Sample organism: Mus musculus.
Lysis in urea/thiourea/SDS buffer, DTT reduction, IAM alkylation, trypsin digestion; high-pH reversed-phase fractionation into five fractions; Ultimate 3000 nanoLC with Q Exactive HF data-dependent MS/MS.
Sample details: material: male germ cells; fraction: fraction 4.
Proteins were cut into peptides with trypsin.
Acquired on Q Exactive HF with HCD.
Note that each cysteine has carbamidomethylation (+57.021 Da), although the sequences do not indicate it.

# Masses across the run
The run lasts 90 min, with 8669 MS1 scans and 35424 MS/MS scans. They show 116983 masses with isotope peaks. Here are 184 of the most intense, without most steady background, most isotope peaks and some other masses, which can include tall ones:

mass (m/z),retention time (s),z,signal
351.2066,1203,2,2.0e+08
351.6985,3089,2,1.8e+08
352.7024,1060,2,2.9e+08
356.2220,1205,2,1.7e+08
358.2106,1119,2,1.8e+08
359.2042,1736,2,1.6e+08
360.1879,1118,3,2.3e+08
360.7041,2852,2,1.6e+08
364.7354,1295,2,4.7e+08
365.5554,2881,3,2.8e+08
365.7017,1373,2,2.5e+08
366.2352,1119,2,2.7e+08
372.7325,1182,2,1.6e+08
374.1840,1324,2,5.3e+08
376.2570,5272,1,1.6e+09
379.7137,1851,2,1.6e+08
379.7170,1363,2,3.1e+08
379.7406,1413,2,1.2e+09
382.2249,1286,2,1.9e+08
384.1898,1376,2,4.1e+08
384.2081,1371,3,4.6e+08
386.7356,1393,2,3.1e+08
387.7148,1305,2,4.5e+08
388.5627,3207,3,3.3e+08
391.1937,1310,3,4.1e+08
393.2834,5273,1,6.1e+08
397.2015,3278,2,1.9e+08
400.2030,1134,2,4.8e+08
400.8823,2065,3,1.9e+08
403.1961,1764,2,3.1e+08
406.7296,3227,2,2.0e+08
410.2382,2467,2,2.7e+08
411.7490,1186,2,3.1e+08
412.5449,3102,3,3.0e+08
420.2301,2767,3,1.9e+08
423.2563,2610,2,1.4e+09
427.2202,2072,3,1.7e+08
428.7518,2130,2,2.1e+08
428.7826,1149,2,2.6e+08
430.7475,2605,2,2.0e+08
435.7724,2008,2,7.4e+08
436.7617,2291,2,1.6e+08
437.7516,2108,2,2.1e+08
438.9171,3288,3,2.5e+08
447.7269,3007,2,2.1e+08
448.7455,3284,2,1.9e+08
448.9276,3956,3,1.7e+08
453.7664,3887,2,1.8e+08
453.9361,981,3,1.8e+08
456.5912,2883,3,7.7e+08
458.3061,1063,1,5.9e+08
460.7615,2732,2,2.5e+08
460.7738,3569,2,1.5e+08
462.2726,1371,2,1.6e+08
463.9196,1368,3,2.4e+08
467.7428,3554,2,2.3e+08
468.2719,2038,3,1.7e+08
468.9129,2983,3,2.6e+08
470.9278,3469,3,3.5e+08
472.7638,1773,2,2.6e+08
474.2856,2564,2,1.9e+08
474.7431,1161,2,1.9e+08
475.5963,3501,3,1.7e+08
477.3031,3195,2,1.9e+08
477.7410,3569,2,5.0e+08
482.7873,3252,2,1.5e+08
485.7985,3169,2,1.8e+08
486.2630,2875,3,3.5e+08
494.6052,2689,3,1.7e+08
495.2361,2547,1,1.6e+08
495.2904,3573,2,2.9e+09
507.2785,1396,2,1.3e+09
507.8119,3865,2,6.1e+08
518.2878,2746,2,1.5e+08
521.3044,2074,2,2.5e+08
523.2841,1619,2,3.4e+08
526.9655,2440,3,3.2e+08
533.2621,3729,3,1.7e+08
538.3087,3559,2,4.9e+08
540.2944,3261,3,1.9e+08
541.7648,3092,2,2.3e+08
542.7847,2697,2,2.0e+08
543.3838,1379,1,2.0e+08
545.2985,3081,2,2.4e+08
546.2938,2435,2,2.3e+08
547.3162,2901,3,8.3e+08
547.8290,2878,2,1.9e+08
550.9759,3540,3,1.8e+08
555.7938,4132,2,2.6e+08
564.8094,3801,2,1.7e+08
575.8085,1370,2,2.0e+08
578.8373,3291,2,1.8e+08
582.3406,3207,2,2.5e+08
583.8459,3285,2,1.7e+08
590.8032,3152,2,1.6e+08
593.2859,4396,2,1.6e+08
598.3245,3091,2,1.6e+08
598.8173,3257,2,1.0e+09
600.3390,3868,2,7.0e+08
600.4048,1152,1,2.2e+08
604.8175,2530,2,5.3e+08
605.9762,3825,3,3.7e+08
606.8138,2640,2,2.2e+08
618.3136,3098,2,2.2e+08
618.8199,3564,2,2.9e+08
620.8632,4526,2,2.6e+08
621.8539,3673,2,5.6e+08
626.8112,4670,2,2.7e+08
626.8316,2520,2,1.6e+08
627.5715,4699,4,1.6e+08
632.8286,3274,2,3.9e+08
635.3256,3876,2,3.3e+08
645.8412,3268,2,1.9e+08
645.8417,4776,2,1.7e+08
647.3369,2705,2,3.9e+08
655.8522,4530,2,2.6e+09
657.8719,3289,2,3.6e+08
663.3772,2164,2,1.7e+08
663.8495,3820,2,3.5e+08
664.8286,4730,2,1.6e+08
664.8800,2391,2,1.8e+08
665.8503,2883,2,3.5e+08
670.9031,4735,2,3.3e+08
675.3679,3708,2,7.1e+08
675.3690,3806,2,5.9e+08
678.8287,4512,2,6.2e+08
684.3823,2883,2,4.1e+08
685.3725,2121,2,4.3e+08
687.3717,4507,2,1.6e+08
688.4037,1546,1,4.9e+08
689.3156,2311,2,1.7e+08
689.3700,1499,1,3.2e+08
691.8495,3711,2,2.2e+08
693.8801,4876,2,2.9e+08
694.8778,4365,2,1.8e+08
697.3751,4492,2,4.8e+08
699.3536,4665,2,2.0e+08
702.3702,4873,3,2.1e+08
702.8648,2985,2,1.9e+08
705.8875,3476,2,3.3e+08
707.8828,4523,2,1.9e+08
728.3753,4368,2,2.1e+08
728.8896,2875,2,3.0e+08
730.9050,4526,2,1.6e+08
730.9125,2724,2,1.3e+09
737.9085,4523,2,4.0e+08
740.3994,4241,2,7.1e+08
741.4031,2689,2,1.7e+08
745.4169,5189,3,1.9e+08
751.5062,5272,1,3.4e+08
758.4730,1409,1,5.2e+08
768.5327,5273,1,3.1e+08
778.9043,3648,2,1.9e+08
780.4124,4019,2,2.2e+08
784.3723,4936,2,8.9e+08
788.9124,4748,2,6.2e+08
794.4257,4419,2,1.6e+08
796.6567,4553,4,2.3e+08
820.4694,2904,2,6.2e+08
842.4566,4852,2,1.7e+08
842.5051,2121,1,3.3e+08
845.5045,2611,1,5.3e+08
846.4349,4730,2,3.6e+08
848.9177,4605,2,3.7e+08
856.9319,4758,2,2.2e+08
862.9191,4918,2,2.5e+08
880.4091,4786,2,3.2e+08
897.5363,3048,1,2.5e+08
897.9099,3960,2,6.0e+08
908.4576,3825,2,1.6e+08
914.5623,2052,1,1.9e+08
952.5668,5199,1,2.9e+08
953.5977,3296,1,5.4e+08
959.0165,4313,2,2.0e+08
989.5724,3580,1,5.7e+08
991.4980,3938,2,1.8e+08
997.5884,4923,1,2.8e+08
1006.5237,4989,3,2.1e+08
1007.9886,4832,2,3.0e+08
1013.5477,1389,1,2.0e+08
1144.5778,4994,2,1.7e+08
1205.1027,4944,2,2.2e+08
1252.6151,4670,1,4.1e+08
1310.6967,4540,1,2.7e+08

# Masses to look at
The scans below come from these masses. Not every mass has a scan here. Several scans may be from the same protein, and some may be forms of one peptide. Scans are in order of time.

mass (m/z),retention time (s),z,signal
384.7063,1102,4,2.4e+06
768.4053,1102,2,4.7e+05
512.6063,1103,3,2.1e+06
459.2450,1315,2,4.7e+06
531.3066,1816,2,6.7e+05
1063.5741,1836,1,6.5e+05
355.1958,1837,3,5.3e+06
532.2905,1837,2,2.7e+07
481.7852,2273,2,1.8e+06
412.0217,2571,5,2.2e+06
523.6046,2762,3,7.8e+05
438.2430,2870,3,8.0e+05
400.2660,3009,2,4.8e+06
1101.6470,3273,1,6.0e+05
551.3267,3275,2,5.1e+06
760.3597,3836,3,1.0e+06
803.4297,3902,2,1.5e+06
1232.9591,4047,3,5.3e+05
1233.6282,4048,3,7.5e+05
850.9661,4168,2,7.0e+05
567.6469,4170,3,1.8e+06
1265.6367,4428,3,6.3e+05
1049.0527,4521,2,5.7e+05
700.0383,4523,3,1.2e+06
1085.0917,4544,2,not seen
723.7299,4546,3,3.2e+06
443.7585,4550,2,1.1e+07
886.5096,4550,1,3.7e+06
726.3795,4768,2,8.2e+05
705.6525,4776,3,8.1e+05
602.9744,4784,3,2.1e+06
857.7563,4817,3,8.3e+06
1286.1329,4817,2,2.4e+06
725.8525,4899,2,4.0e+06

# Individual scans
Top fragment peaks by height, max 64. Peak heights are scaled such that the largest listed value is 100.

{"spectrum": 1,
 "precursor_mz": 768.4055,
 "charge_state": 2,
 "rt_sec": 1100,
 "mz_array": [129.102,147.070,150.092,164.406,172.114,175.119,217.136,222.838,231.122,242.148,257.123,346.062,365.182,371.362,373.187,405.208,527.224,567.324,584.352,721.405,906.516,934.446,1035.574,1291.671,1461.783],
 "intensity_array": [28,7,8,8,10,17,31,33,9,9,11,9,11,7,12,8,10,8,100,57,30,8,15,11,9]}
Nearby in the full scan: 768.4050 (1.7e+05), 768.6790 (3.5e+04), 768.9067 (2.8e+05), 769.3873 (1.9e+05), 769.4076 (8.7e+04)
Explained peaks:
y_1: 175.12
y_5: 584.35
y_6: 721.41
y_8: 906.52
y_9: 1035.57
y_11: 1291.67
b_3: 373.19
y_5-NH3: 567.32
b_8-H2O: 934.45
a_2: 217.14
internal LQ: 242.15
internal QQ: 257.12
Suggested sequence: MLQQEGKHPAQLR (near certain)
Source protein: Pyrroline-5-carboxylate reductase 3 (Pycr3, Q9DCC4)

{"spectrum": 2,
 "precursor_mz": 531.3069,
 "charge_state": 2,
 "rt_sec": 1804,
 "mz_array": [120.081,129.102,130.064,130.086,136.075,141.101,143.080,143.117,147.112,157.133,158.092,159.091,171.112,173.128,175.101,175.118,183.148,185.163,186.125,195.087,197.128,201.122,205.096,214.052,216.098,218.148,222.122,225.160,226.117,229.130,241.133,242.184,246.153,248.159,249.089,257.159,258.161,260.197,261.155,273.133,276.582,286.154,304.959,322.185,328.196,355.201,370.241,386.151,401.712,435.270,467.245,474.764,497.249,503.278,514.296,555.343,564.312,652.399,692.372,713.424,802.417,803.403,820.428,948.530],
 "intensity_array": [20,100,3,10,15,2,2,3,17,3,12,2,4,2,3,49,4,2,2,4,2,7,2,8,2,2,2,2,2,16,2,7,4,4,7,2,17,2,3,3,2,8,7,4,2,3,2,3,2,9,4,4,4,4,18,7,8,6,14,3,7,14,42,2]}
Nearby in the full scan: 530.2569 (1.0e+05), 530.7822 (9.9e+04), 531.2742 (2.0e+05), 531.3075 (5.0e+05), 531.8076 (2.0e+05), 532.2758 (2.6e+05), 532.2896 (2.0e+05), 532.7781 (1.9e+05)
Explained peaks:
y_1: 175.12
y_2: 322.19
y_3: 435.27
y_4: 564.31
y_5: 692.37
y_6: 820.43
y_7: 948.53
y_7(2+): 474.76
b_2: 242.18
b_3: 370.24
y_1-NH3: 158.09
y_6-H2O: 802.42
y_6-NH3: 803.40
y_6-H2O(2+): 401.71
b_2-NH3: 225.16
immonium F: 120.08
Suggested sequence: LKQQELFR (near certain)
Source protein: Transcriptional coactivator YAP1 (Yap1, P46938)

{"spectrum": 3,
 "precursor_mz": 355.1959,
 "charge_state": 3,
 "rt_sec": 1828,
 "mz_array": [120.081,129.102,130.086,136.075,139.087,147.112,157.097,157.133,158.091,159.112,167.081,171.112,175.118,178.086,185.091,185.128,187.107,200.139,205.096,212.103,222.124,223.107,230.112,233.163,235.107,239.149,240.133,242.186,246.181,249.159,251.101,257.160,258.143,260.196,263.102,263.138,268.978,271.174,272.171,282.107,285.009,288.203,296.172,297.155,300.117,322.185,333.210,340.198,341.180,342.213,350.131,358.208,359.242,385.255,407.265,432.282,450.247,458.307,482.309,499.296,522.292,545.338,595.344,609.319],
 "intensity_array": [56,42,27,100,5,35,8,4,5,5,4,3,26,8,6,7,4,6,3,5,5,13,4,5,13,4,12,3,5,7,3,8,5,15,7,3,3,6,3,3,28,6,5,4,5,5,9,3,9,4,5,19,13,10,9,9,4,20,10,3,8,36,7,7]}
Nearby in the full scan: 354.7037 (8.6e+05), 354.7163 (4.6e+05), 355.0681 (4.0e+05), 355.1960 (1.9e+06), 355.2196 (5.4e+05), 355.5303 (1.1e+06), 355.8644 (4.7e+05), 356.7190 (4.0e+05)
Explained peaks:
y_1: 147.11
y_2: 260.20
y_3: 407.27
y_4: 522.29
y_5: 609.32
b_2: 257.16
b_3: 358.21
y_1-H2O: 129.10
y_1-NH3: 130.09
y_2-H2O: 242.19
b_2-H2O: 239.15
b_2-NH3: 240.13
b_2-H2O(2+): 120.08
b_3-H2O: 340.20
b_3-NH3: 341.18
b_5-NH3(2+): 263.14
internal PSD-H2O: 282.11
internal PSD: 300.12
internal SDF: 350.13
Suggested sequence: KQTPSDFLK (near certain)
Source protein: U6 snRNA-associated Sm-like protein LSm6 (Lsm6, P62313)

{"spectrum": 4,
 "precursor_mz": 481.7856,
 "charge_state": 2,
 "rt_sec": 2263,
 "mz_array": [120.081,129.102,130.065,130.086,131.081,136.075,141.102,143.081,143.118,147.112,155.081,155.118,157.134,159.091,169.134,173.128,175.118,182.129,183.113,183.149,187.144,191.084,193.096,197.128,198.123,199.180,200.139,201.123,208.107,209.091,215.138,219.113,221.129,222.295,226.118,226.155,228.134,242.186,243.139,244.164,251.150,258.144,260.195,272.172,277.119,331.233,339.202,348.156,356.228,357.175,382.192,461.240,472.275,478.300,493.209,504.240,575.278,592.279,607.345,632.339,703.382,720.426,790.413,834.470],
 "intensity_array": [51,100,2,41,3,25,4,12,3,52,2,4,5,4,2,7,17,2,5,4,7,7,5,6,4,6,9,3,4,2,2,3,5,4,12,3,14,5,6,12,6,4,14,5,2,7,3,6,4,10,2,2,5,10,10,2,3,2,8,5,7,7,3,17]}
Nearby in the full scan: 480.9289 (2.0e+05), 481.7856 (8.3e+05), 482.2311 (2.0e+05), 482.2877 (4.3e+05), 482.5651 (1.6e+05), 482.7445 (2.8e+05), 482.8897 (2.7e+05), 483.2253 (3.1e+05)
Explained peaks:
y_1: 147.11
y_2: 260.20
y_3: 331.23
y_4: 478.30
y_5: 607.35
y_6: 720.43
y_7: 834.47
b_3: 356.23
b_4(2+): 243.14
b_5: 632.34
b_6: 703.38
y_1-H2O: 129.10
y_1-NH3: 130.09
y_2-H2O: 242.19
b_2-NH3: 226.12
b_3-NH3: 339.20
internal NI-CO: 200.14
internal FA: 219.11
internal NI: 228.13
internal EF: 277.12
internal EFA: 348.16
internal NIE: 357.18
internal IEFA: 461.24
internal NIEF: 504.24
immonium F: 120.08
Suggested sequence: KNIEFALK (near certain)
Source protein: E3 ubiquitin-protein ligase HERC2 (Herc2, Q4U2R1)

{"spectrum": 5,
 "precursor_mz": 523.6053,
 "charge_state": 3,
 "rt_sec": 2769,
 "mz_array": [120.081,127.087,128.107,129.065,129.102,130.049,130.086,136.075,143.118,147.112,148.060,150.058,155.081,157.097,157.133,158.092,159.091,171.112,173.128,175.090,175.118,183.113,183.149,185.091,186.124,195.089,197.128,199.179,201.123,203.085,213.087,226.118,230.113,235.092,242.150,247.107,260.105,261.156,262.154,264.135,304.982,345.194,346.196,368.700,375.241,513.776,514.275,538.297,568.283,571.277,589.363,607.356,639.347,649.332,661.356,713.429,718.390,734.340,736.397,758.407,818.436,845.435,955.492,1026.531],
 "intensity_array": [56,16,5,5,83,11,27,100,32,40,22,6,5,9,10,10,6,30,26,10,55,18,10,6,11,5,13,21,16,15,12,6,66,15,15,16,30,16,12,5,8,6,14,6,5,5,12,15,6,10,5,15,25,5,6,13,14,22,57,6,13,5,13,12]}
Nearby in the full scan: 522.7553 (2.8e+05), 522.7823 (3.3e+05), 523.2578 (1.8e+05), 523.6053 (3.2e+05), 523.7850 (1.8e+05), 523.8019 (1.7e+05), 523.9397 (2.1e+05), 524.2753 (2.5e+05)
Explained peaks:
y_1: 175.12
y_4: 538.30
y_5: 639.35
y_6: 736.40
y_6(2+): 368.70
b_6: 571.28
b_7: 734.34
y_1-NH3: 158.09
y_6-H2O: 718.39
y_7-NH3: 818.44
b_2-H2O(2+): 120.08
immonium Y: 136.08
Suggested sequence: KQGAEGYVPTSYLR (very likely)
Source protein: Cdc42-interacting protein 4 (Trip10, Q8CJ53)

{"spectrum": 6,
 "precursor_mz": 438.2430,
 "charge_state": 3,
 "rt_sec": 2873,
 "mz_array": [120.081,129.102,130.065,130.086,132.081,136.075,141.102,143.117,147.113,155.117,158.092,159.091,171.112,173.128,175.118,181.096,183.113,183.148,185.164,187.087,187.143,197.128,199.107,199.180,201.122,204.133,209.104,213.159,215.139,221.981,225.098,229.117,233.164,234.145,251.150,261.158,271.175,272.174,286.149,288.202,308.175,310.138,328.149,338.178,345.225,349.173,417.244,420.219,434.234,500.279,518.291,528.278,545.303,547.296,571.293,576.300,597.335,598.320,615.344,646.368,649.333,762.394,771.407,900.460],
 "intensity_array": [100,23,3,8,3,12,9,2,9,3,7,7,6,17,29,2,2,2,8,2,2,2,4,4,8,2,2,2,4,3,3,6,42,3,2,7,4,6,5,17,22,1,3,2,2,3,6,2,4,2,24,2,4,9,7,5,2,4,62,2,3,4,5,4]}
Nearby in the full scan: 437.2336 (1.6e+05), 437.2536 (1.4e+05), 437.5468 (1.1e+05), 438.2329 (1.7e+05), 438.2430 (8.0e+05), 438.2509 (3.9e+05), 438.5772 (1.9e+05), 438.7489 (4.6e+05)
Explained peaks:
y_1: 175.12
y_4: 434.23
y_5: 571.29
y_5(2+): 286.15
y_7: 771.41
b_2: 213.16
y_1-NH3: 158.09
y_11-H2O(2+): 598.32
a_2: 185.16
Suggested sequence: VLSLESLHASTR (very likely)
Source protein: Intermembrane lipid transfer protein VPS13B (Vps13b, Q80TY5)

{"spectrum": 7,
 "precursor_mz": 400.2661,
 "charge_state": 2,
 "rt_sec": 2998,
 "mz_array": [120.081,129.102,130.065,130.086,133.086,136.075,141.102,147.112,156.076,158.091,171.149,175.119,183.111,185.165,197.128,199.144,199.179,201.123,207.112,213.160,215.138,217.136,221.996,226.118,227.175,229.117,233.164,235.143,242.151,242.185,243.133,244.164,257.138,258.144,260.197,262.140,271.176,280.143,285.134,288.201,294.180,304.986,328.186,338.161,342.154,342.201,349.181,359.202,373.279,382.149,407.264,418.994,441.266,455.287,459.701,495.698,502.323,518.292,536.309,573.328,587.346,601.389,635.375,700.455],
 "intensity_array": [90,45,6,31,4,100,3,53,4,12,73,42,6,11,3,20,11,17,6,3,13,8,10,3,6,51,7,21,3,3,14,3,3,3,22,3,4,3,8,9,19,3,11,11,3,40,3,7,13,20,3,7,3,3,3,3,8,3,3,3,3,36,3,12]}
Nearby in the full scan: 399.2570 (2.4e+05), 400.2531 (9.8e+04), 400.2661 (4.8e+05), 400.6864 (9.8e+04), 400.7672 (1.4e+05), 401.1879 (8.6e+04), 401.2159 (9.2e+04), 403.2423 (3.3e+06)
Explained peaks:
y_1: 147.11
y_2: 260.20
y_3: 373.28
y_4: 502.32
y_5: 601.39
y_6: 700.46
b_2: 199.14
y_1-H2O: 129.10
y_1-NH3: 130.09
y_2-H2O: 242.19
a_2: 171.15
internal VVE: 328.19
internal VEL: 342.20
internal VVEL: 441.27
internal VELL: 455.29
Suggested sequence: VVVELLK (toss-up) / VVVEIIK (toss-up)
Leucine and isoleucine cannot be told apart here.
Source protein: E3 ubiquitin-protein ligase HERC2 (Herc2, Q4U2R1) (or a close relative)

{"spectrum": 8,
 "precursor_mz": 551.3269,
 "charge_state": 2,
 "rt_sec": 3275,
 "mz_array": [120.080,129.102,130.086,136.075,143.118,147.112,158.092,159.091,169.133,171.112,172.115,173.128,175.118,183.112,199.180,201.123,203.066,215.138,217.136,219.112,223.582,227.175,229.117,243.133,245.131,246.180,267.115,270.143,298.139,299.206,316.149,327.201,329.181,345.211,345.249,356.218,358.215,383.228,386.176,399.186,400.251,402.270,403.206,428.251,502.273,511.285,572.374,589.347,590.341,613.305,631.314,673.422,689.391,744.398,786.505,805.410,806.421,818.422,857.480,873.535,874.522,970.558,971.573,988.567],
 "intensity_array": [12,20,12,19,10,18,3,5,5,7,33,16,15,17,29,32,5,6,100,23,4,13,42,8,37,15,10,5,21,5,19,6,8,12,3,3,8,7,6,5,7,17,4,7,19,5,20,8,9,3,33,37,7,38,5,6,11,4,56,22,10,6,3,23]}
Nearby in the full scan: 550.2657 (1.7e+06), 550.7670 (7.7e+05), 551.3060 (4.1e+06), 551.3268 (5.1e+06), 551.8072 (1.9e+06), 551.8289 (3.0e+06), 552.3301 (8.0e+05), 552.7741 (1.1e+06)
Explained peaks:
y_1: 147.11
y_2: 246.18
y_3: 345.25
y_4: 402.27
y_6: 572.37
y_7: 673.42
y_8: 786.51
y_9: 873.54
y_10: 988.57
b_2: 229.12
b_3: 316.15
y_1-H2O: 129.10
y_1-NH3: 130.09
y_10-H2O: 970.56
b_3-H2O: 298.14
a_2: 201.12
internal GLGV: 327.20
internal TGLG: 329.18
Suggested sequence: IDSLTGLGVVK (near certain)
Source protein: E3 ubiquitin-protein ligase HERC2 (Herc2, Q4U2R1)

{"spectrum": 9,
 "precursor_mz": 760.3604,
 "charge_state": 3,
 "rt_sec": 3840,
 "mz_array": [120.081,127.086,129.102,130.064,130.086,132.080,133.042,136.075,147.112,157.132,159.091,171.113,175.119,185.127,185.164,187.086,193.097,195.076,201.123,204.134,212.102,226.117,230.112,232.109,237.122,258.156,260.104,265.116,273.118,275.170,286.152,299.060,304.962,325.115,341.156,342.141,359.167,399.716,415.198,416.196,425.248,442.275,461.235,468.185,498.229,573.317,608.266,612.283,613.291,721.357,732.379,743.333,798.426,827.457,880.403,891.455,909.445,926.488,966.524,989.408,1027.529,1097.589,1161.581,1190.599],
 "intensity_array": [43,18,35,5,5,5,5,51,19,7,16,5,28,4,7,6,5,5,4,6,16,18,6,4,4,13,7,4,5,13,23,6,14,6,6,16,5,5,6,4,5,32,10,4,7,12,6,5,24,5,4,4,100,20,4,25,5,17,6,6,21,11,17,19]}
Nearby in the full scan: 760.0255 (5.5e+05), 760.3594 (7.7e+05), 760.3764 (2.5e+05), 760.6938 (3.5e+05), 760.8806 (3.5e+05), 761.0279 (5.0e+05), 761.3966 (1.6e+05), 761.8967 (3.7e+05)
Explained peaks:
y_1: 175.12
y_4: 442.28
y_5: 573.32
y_7: 798.43
y_7(2+): 399.72
y_8: 926.49
y_9: 1027.53
y_10: 1190.60
b_2: 286.15
b_3: 415.20
b_9: 989.41
y_4-NH3: 425.25
y_8-NH3: 909.45
a_2: 258.16
internal GL: 171.11
internal TQ-H2O: 212.10
internal QP: 226.12
internal TQ: 230.11
internal CV-CO: 232.11
internal YT-CO: 237.12
internal CV: 260.10
internal YT: 265.12
internal SGQ: 273.12
immonium C(cam): 133.04
immonium Y: 136.08
immonium W: 159.09
Suggested sequence: VWEAASGQCVYTQPQMPGLR at M+1 (near certain)
Source protein: Transducin beta-like protein 3 (Tbl3, Q8C4J7)

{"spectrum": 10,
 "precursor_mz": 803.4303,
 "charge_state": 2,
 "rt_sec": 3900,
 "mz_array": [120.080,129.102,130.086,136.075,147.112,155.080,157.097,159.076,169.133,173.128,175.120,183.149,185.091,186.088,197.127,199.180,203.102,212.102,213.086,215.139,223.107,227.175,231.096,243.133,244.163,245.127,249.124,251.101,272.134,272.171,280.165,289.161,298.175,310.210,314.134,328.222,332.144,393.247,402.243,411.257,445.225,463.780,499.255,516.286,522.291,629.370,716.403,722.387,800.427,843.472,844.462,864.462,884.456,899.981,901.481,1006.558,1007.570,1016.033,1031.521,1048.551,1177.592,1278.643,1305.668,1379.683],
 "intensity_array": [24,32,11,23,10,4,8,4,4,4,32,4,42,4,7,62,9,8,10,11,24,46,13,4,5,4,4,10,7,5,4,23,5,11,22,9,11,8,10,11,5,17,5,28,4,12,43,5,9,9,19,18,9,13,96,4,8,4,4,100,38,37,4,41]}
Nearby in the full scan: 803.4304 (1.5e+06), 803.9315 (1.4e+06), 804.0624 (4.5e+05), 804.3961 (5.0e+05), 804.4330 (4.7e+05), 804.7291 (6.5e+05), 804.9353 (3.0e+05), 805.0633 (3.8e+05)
Explained peaks:
y_1: 175.12
y_2: 289.16
y_3: 402.24
y_4: 516.29
y_5: 629.37
y_6: 716.40
y_7: 844.46
y_8: 901.48
y_9: 1048.55
y_10: 1177.59
y_11: 1278.64
y_12: 1379.68
b_2: 227.18
b_3: 328.22
y_2-NH3: 272.13
y_8-NH3: 884.46
y_9-NH3: 1031.52
b_3-H2O: 310.21
b_4-H2O: 411.26
a_2: 199.18
internal TT-H2O: 185.09
internal GQ: 186.09
internal LT-H2O: 197.13
internal TT: 203.10
internal TE-H2O: 213.09
internal LT: 215.14
internal TE: 231.10
internal TTE-H2O: 314.13
internal TTE: 332.14
internal LTTE: 445.23
immonium F: 120.08
Suggested sequence: LLTTEFGQSININR (near certain)
Source protein: E3 ubiquitin-protein ligase HERC2 (Herc2, Q4U2R1)

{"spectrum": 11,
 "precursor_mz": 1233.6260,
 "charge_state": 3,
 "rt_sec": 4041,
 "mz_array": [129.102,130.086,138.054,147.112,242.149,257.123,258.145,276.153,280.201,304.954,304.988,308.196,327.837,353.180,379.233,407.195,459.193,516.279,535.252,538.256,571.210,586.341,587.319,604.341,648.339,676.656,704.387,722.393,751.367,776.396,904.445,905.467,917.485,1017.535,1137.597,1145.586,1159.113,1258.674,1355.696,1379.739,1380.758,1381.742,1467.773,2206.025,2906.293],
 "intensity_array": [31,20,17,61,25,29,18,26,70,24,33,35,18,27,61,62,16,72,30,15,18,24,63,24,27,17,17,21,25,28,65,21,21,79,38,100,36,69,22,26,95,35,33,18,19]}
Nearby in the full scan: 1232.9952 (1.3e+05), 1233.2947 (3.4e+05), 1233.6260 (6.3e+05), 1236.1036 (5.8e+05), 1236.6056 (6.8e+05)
Explained peaks:
y_1: 147.11
y_2: 276.15
y_3: 407.20
y_4: 535.25
y_5: 648.34
y_6: 776.40
y_7: 904.45
y_8: 1017.54
y_9: 1145.59
y_10: 1258.67
b_6: 604.34
b_15: 1467.77
y_1-H2O: 129.10
y_1-NH3: 130.09
y_2-H2O: 258.15
b_5-NH3: 516.28
b_6-H2O: 586.34
b_6-NH3: 587.32
internal QI: 242.15
internal QQ: 257.12
internal PPL: 308.20
internal PPLA: 379.23
internal PQSPQ: 538.26
Suggested sequence: QPPPLAPQSPQGGVLGGGSSNQQQQIQLQQLQMEK at M+2 (likely)
Source protein: Transcriptional coactivator YAP1 (Yap1, P46938), if the peptide is right

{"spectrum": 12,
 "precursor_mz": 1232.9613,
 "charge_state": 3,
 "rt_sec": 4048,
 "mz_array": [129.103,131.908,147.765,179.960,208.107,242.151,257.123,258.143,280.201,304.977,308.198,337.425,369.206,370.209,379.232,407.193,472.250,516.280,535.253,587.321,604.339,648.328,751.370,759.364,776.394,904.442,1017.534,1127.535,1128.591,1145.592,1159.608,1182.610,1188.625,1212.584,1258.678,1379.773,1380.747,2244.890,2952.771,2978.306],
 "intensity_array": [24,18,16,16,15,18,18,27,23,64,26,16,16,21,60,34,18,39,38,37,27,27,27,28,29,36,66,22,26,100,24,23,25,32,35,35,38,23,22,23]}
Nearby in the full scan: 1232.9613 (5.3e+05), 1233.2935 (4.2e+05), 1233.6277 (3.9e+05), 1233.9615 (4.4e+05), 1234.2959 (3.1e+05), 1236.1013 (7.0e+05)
Explained peaks:
y_3: 407.19
y_4: 535.25
y_5: 648.33
y_6: 776.39
y_7: 904.44
y_8: 1017.53
y_9: 1145.59
y_10: 1258.68
b_6: 604.34
y_1-H2O: 129.10
y_2-H2O: 258.14
y_6-NH3: 759.36
b_2-H2O: 208.11
b_5-NH3: 516.28
b_6-NH3: 587.32
internal QI: 242.15
internal QQ: 257.12
internal QQI: 370.21
internal PPLA: 379.23
Suggested sequence: QPPPLAPQSPQGGVLGGGSSNQQQQIQLQQLQMEK (very likely)
Source protein: Transcriptional coactivator YAP1 (Yap1, P46938)

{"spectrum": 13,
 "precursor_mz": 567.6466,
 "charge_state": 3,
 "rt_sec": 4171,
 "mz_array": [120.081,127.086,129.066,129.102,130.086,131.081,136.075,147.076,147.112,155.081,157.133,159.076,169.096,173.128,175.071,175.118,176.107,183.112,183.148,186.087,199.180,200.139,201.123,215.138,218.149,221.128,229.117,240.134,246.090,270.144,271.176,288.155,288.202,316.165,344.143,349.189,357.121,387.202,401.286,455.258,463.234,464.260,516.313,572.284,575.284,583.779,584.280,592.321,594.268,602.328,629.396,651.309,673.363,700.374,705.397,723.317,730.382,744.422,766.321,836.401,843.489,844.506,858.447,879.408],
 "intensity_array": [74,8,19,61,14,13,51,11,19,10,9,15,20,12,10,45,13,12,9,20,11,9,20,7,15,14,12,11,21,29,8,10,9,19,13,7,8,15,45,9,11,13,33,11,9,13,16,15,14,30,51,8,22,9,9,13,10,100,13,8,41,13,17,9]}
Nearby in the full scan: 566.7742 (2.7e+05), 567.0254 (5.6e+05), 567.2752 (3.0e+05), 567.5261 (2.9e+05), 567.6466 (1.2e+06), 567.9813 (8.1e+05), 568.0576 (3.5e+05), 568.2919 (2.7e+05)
Explained peaks:
y_1: 175.12
y_2: 288.20
y_3: 401.29
y_4: 516.31
y_5: 629.40
y_6: 744.42
y_7: 843.49
b_2: 159.08
b_5: 455.26
b_6: 602.33
b_7: 673.36
b_8: 730.38
b_9: 858.45
y_2-NH3: 271.18
b_3-NH3: 270.14
a_2: 131.08
internal AG: 129.07
internal PA: 169.10
internal GQ: 186.09
internal AK: 200.14
internal DL-CO: 201.12
internal DL: 229.12
internal PAF: 316.17
internal DLD: 344.14
internal PAFA: 387.20
internal PAFAGQ: 572.28
immonium F: 120.08
Suggested sequence: SAKPAFAGQVDLDLLR (near certain)
Source protein: E3 ubiquitin-protein ligase HERC2 (Herc2, Q4U2R1)
Looks chimeric with: SSLLGFHTHADYVLEMNMAK, charge 4, m/z 566.77; its peaks: y_1 147.11, b_2 175.07, y_2 218.15, b_3 288.16, y_3 349.19, y_4 463.23, y_5 594.27, y_6 723.32, y_7 836.40

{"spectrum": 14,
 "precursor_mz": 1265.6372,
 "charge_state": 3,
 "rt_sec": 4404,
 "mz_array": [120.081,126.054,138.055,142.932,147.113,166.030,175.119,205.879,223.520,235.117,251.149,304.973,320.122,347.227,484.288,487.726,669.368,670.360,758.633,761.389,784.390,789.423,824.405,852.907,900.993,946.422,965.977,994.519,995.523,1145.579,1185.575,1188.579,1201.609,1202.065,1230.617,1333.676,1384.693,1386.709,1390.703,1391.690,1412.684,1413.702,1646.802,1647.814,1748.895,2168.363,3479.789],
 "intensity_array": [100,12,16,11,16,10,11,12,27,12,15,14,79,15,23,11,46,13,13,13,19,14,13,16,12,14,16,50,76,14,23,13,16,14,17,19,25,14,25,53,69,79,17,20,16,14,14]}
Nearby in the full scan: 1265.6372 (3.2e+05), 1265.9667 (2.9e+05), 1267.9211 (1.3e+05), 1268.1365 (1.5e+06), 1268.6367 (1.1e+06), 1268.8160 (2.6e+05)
Explained peaks: none made
Suggested sequence: unknown

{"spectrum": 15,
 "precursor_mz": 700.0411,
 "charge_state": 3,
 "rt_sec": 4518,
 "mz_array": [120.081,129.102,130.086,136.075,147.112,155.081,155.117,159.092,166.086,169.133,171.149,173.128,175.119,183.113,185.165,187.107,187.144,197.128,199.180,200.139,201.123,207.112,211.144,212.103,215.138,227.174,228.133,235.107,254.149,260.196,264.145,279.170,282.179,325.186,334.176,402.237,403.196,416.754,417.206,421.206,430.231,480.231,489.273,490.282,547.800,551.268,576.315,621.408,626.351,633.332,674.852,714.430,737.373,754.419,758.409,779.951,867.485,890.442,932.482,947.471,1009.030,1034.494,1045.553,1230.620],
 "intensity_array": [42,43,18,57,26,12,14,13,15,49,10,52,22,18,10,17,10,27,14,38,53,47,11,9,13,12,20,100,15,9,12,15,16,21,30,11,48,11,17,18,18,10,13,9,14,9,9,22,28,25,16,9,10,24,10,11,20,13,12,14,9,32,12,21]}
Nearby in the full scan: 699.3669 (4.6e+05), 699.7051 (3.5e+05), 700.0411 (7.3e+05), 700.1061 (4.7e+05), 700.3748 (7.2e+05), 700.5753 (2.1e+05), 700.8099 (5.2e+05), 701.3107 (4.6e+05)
Explained peaks:
y_1: 147.11
y_4: 480.23
y_5: 551.27
y_8: 890.44
y_9: 947.47
y_10: 1034.49
y_12: 1230.62
b_4: 430.23
b_5(2+): 264.15
b_6: 626.35
b_7: 754.42
b_8: 867.49
y_1-H2O: 129.10
y_1-NH3: 130.09
b_7-NH3: 737.37
a_4: 402.24
Suggested sequence: KETAPVQLPVSGPELAAMMK at M+1 (near certain)
Source protein: E3 ubiquitin-protein ligase HERC2 (Herc2, Q4U2R1)

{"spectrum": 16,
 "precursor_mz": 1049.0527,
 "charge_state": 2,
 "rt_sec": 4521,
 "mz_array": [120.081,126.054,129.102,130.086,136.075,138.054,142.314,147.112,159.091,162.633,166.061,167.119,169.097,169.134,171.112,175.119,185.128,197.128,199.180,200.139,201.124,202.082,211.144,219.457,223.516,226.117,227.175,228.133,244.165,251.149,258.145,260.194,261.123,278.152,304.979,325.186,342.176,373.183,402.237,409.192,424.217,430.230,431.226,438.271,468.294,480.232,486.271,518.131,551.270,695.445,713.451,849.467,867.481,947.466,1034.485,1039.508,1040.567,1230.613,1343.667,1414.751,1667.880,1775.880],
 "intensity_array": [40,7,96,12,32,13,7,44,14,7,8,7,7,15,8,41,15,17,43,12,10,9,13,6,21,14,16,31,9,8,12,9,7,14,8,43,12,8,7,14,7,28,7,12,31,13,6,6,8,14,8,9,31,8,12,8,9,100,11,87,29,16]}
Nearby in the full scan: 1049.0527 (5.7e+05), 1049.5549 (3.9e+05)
Explained peaks:
y_1: 147.11
y_2: 278.15
y_3: 409.19
y_4: 480.23
y_5: 551.27
y_9: 947.47
y_10: 1034.49
y_12: 1230.61
y_16: 1667.88
b_2: 258.15
b_4: 430.23
b_8: 867.48
y_1-H2O: 129.10
y_1-NH3: 130.09
y_2-NH3: 261.12
b_8-H2O: 849.47
internal PVQ: 325.19
internal PVQL: 438.27
Suggested sequence: KETAPVQLPVSGPELAAMMK (near certain)
Source protein: E3 ubiquitin-protein ligase HERC2 (Herc2, Q4U2R1)

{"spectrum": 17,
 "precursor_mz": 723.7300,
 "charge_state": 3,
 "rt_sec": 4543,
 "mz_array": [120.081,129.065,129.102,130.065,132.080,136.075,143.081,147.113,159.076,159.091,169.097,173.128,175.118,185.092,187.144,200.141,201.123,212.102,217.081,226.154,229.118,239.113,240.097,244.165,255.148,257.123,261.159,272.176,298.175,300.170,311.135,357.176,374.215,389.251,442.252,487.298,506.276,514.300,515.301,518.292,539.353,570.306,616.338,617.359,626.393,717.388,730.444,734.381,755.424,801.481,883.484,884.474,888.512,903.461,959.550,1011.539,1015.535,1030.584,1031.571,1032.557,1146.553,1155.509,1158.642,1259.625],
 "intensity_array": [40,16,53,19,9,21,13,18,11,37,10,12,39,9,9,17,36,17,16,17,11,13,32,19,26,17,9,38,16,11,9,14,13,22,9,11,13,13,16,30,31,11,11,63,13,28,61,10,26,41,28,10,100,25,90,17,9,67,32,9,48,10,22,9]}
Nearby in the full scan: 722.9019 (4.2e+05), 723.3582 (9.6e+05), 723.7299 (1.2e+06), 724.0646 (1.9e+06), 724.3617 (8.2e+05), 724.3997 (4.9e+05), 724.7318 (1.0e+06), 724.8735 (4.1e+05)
Explained peaks:
y_1: 175.12
y_3: 389.25
y_4: 518.29
y_5: 617.36
y_6: 730.44
y_7: 801.48
y_8: 888.51
y_9: 959.55
y_10: 1030.58
y_11: 1158.64
b_2: 226.15
b_5: 539.35
b_6: 626.39
b_7: 755.42
b_8: 883.48
b_8(2+): 442.25
b_9: 1011.54
b_9(2+): 506.28
b_10(2+): 570.31
internal AA: 143.08
internal AS: 159.08
internal SL-CO: 173.13
internal PS: 185.09
internal SL: 201.12
internal SE: 217.08
internal VE: 229.12
internal QQ: 257.12
internal PSL: 298.18
Suggested sequence: KPSLLSEQQQAASALVETIR (near certain)
Source protein: DENN domain-containing protein 4C (Dennd4c, A6H8H2)

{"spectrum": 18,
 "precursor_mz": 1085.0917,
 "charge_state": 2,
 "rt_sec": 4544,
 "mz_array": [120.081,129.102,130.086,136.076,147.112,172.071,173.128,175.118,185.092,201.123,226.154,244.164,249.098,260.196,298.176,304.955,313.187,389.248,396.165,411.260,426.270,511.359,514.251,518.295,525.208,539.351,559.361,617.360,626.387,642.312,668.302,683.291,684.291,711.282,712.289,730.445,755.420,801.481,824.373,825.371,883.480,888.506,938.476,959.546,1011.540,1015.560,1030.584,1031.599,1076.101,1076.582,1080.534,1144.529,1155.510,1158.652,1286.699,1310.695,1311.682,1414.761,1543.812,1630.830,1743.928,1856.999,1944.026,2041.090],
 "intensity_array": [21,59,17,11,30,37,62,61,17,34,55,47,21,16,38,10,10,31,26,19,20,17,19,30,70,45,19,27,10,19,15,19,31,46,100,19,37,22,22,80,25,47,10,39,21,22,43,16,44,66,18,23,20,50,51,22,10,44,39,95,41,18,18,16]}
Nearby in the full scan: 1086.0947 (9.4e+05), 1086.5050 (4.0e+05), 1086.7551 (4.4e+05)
Same neutral mass as scan 17, in a different charge state and at about the same time. Recurring here: that scan's y_4, y_5, y_6, y_7, y_8, y_9, y_10 and y_11.
Explained peaks:
y_1: 175.12
y_3: 389.25
y_4: 518.30
y_5: 617.36
y_6: 730.45
y_7: 801.48
y_8: 888.51
y_9: 959.55
y_10: 1030.58
y_11: 1158.65
y_12: 1286.70
y_13: 1414.76
y_14: 1543.81
y_15: 1630.83
y_16: 1743.93
y_17: 1857.00
y_18: 1944.03
y_19: 2041.09
b_2: 226.15
b_3: 313.19
b_4: 426.27
b_5: 539.35
b_6: 626.39
b_7: 755.42
b_8: 883.48
b_9: 1011.54
a_5: 511.36
p-H2O(2+): 1076.10
p-NH3(2+): 1076.58
internal SL-CO: 173.13
internal PS: 185.09
internal SL: 201.12
internal PSL: 298.18
internal PSLL: 411.26
Suggested sequence: KPSLLSEQQQAASALVETIR (near certain)
Source protein: DENN domain-containing protein 4C (Dennd4c, A6H8H2)

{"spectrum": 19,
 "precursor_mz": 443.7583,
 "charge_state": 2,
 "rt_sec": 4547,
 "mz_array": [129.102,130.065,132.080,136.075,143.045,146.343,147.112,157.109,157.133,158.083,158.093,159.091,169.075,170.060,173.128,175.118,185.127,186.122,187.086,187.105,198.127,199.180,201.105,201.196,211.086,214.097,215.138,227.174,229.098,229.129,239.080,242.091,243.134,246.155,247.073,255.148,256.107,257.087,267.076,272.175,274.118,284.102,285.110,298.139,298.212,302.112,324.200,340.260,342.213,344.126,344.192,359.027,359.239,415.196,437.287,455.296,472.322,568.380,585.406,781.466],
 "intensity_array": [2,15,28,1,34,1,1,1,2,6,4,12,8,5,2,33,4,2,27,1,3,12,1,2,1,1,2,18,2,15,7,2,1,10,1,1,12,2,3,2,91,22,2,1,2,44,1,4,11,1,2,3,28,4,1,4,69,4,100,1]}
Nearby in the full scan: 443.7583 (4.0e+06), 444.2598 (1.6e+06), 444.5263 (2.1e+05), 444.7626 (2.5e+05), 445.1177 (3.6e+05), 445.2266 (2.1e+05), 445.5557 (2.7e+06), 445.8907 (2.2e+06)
Explained peaks:
y_1: 175.12
y_2: 246.16
y_3: 359.24
y_4: 472.32
y_5: 585.41
b_2: 302.11
b_3: 415.20
y_1-H2O: 157.11
y_1-NH3: 158.09
y_2-NH3: 229.13
y_3-NH3: 342.21
y_4-NH3: 455.30
y_5-NH3: 568.38
b_2-H2O: 284.10
a_2: 274.12
internal LA-CO: 157.13
internal LA: 185.13
internal LL-CO: 199.18
internal LL: 227.17
internal LLA: 298.21
internal LLL: 340.26
immonium W: 159.09
Suggested sequence: DWLLLAR (near certain)
Source protein: Meiosis 1 arrest protein (M1ap, Q9Z0E1)

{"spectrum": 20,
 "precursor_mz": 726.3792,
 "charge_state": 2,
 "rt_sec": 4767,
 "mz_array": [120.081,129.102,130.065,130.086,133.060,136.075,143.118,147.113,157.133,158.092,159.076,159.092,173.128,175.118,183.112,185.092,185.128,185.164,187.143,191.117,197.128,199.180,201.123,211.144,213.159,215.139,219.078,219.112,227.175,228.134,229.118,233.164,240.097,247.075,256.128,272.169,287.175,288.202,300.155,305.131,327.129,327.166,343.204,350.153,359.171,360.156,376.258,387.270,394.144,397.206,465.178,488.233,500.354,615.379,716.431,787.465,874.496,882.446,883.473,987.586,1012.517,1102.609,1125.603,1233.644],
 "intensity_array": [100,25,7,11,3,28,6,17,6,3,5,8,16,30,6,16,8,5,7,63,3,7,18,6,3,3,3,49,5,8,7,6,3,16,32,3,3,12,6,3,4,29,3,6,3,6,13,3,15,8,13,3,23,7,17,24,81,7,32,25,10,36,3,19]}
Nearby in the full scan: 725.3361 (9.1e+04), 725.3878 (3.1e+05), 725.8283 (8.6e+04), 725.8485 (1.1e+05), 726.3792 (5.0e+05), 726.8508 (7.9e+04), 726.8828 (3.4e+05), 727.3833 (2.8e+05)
Explained peaks:
y_1: 175.12
y_2: 288.20
y_3: 387.27
y_4: 500.35
y_5: 615.38
y_6: 716.43
y_7: 787.47
y_8: 874.50
y_9: 987.59
y_10: 1102.61
y_11: 1233.64
b_2: 219.11
b_3: 350.15
b_4: 465.18
y_1-NH3: 158.09
a_2: 191.12
internal SA: 159.08
internal IS-CO: 173.13
internal IS-H2O: 183.11
internal LV-CO: 185.16
internal IS: 201.12
internal LV: 213.16
internal MD-CO: 219.08
internal DI: 229.12
internal MD: 247.08
internal MDI: 360.16
internal FMD: 394.14
immonium F: 120.08
Suggested sequence: AFMDISATDLVLR (near certain)
Source protein: Intermembrane lipid transfer protein VPS13B (Vps13b, Q80TY5)

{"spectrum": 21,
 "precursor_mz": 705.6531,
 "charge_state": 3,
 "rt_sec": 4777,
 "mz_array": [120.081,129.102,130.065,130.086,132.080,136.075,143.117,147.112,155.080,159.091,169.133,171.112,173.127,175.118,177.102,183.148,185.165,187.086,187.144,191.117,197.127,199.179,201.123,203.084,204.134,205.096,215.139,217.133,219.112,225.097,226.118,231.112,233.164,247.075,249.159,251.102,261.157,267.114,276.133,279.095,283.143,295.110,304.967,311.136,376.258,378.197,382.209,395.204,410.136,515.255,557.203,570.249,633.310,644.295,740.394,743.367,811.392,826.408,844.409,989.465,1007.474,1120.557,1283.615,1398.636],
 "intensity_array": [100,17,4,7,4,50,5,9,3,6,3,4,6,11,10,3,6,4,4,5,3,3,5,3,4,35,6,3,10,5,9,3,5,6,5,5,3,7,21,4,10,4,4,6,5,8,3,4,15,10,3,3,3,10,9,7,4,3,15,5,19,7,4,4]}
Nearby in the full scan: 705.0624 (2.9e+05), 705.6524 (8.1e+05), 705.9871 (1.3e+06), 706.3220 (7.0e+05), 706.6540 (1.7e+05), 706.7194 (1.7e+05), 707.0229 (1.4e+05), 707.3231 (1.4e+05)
Explained peaks:
y_1: 147.11
y_2: 204.13
y_4: 378.20
y_5: 515.26
y_6: 644.30
y_7: 743.37
y_8: 844.41
y_9: 1007.47
y_10: 1120.56
y_11: 1283.62
y_12: 1398.64
b_2: 205.10
b_3: 276.13
y_1-H2O: 129.10
y_1-NH3: 130.09
y_8-H2O: 826.41
y_9-H2O: 989.47
y_11-H2O(2+): 633.31
b_2-H2O: 187.09
a_2: 177.10
internal TV-CO: 173.13
internal AF-CO: 191.12
internal TV: 201.12
internal AF: 219.11
internal HS: 225.10
internal MD: 247.08
internal DY-CO: 251.10
internal YM-CO: 267.11
internal DY: 279.10
internal FY-CO: 283.14
internal YM: 295.11
internal FY: 311.14
internal YMD: 410.14
internal FYMD: 557.20
immonium F: 120.08
immonium Y: 136.08
Suggested sequence: FGAFYMDYLYTVEHSSGK (near certain)
Source protein: Intermembrane lipid transfer protein VPS13B (Vps13b, Q80TY5)

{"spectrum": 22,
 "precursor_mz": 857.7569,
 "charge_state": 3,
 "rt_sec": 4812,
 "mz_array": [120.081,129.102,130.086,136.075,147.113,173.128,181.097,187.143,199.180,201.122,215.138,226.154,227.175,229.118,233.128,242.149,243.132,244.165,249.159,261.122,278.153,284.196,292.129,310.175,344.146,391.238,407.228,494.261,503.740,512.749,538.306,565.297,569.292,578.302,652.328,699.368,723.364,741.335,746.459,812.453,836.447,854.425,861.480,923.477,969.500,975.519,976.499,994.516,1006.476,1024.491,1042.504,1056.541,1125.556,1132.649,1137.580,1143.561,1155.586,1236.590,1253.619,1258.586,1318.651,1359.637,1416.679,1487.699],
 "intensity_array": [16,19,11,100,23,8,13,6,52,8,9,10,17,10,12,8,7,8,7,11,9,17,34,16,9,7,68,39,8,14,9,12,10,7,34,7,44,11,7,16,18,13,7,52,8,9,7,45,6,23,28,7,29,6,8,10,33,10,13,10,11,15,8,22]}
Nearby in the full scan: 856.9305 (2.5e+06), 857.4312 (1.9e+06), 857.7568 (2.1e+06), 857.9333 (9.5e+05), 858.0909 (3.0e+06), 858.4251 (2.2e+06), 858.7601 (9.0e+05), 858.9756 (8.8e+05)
Explained peaks:
y_1: 147.11
y_2: 310.18
y_3: 407.23
y_4: 494.26
y_5: 565.30
y_6: 652.33
y_7: 723.36
y_8: 836.45
y_9: 923.48
y_10: 994.52
y_11: 1125.56
y_12: 1253.62
y_13: 1416.68
b_2: 229.12
b_3: 344.15
b_5: 569.29
b_7: 741.34
b_8: 854.43
b_10: 1042.50
b_11: 1155.59
b_11(2+): 578.30
b_12: 1318.65
y_1-H2O: 129.10
y_1-NH3: 130.09
y_10-H2O: 976.50
y_12-NH3: 1236.59
b_10-H2O: 1024.49
b_10-H2O(2+): 512.75
b_11-H2O: 1137.58
a_2: 201.12
internal TL-CO: 187.14
internal TL: 215.14
internal PK: 226.15
internal PY-CO: 233.13
internal PY: 261.12
internal YQ: 292.13
immonium Y: 136.08
Suggested sequence: IDDPKGDISTLYQMASLASASPYK (near certain)
Source protein: Meiosis 1 arrest protein (M1ap, Q9Z0E1)

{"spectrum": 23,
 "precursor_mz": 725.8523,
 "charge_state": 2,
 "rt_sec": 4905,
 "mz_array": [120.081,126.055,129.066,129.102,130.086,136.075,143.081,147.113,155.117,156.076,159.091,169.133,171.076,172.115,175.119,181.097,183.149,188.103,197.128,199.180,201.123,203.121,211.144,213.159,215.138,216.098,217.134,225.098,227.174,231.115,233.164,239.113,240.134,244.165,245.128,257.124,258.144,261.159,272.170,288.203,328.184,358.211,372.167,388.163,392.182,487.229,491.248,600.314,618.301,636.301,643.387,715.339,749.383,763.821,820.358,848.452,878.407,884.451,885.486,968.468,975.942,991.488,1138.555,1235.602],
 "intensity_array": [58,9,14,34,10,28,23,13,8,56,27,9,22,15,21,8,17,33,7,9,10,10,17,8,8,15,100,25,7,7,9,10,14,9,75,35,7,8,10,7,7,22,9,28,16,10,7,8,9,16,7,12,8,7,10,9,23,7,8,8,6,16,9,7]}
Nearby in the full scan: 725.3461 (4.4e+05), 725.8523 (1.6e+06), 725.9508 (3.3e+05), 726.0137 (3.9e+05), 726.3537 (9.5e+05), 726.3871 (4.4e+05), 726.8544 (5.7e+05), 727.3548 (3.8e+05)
Explained peaks:
y_1: 156.08
y_2: 257.12
y_3: 388.16
y_4: 487.23
y_5: 600.31
y_6: 715.34
y_7: 878.41
y_8: 991.49
y_9: 1138.56
y_10: 1235.60
y_10(2+): 618.30
b_2: 216.10
y_2-H2O: 239.11
a_2: 188.10
internal DLV: 328.18
internal PFL: 358.21
internal LYD: 392.18
internal YDLV: 491.25
internal PFLYD: 636.30
internal PFLYDL: 749.38
immonium F: 120.08
immonium Y: 136.08
Suggested sequence: NTPFLYDLVMTH (near certain)
Source protein: Histone-binding protein RBBP4 (Rbbp4, Q60972) (or a close relative)

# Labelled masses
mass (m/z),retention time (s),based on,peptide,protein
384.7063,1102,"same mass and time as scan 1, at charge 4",MLQQEGKHPAQLR,Pycr3
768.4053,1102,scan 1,MLQQEGKHPAQLR,Pycr3
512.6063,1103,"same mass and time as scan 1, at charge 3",MLQQEGKHPAQLR,Pycr3
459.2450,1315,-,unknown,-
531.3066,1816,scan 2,LKQQELFR,Yap1
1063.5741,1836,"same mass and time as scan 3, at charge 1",KQTPSDFLK,Lsm6
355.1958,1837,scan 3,KQTPSDFLK,Lsm6
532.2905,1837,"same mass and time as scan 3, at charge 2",KQTPSDFLK,Lsm6
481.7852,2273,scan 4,KNIEFALK,Herc2
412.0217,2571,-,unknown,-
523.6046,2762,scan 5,KQGAEGYVPTSYLR,Trip10
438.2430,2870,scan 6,VLSLESLHASTR,Vps13b
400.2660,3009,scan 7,VVVELLK (I or L uncertain),Herc2 (or a close relative)
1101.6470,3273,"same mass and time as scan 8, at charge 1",IDSLTGLGVVK,Herc2
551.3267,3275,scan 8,IDSLTGLGVVK,Herc2
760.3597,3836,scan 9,VWEAASGQCVYTQPQMPGLR at M+1,Tbl3
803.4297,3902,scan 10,LLTTEFGQSININR,Herc2
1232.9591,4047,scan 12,QPPPLAPQSPQGGVLGGGSSNQQQQIQLQQLQMEK,Yap1
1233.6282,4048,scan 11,QPPPLAPQSPQGGVLGGGSSNQQQQIQLQQLQMEK at M+2 (uncertain),"Yap1, if the peptide is right"
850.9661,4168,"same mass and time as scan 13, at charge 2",SAKPAFAGQVDLDLLR,Herc2
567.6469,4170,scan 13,SAKPAFAGQVDLDLLR,Herc2
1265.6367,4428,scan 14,unknown,-
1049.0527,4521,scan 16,KETAPVQLPVSGPELAAMMK,Herc2
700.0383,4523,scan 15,KETAPVQLPVSGPELAAMMK at M+1,Herc2
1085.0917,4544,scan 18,KPSLLSEQQQAASALVETIR,Dennd4c
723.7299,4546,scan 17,KPSLLSEQQQAASALVETIR,Dennd4c
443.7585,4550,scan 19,DWLLLAR,M1ap
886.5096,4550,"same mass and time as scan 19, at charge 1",DWLLLAR,M1ap
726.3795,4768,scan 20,AFMDISATDLVLR,Vps13b
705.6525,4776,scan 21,FGAFYMDYLYTVEHSSGK,Vps13b
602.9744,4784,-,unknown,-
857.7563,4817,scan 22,IDDPKGDISTLYQMASLASASPYK,M1ap
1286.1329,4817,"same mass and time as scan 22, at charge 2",IDDPKGDISTLYQMASLASASPYK,M1ap
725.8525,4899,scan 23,NTPFLYDLVMTH,Rbbp4 (or a close relative)

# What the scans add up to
- Scans 2 and 12: 2 peptides of Transcriptional coactivator YAP1 (Yap1, P46938). These scans cover residues 266-300 and 305-312 of its 488 residues. Scan 11 may belong here too.
- Scans 4, 7, 8, 10, 13, 15 and 16: 6 peptides of E3 ubiquitin-protein ligase HERC2 (Herc2, Q4U2R1). These scans cover residues 1850-1869, 2303-2318, 2474-2481, 3550-3556, 3783-3796 and 4193-4203 of its 4836 residues. 1 of the peptides could also come from a close relative.
- Scans 6, 20 and 21: 3 peptides of Intermembrane lipid transfer protein VPS13B (Vps13b, Q80TY5). These scans cover residues 188-200, 532-549 and 1889-1900 of its 3993 residues.
- Scans 19 and 22: 2 peptides of Meiosis 1 arrest protein (M1ap, Q9Z0E1). These scans cover residues 283-306 and 361-367 of its 529 residues.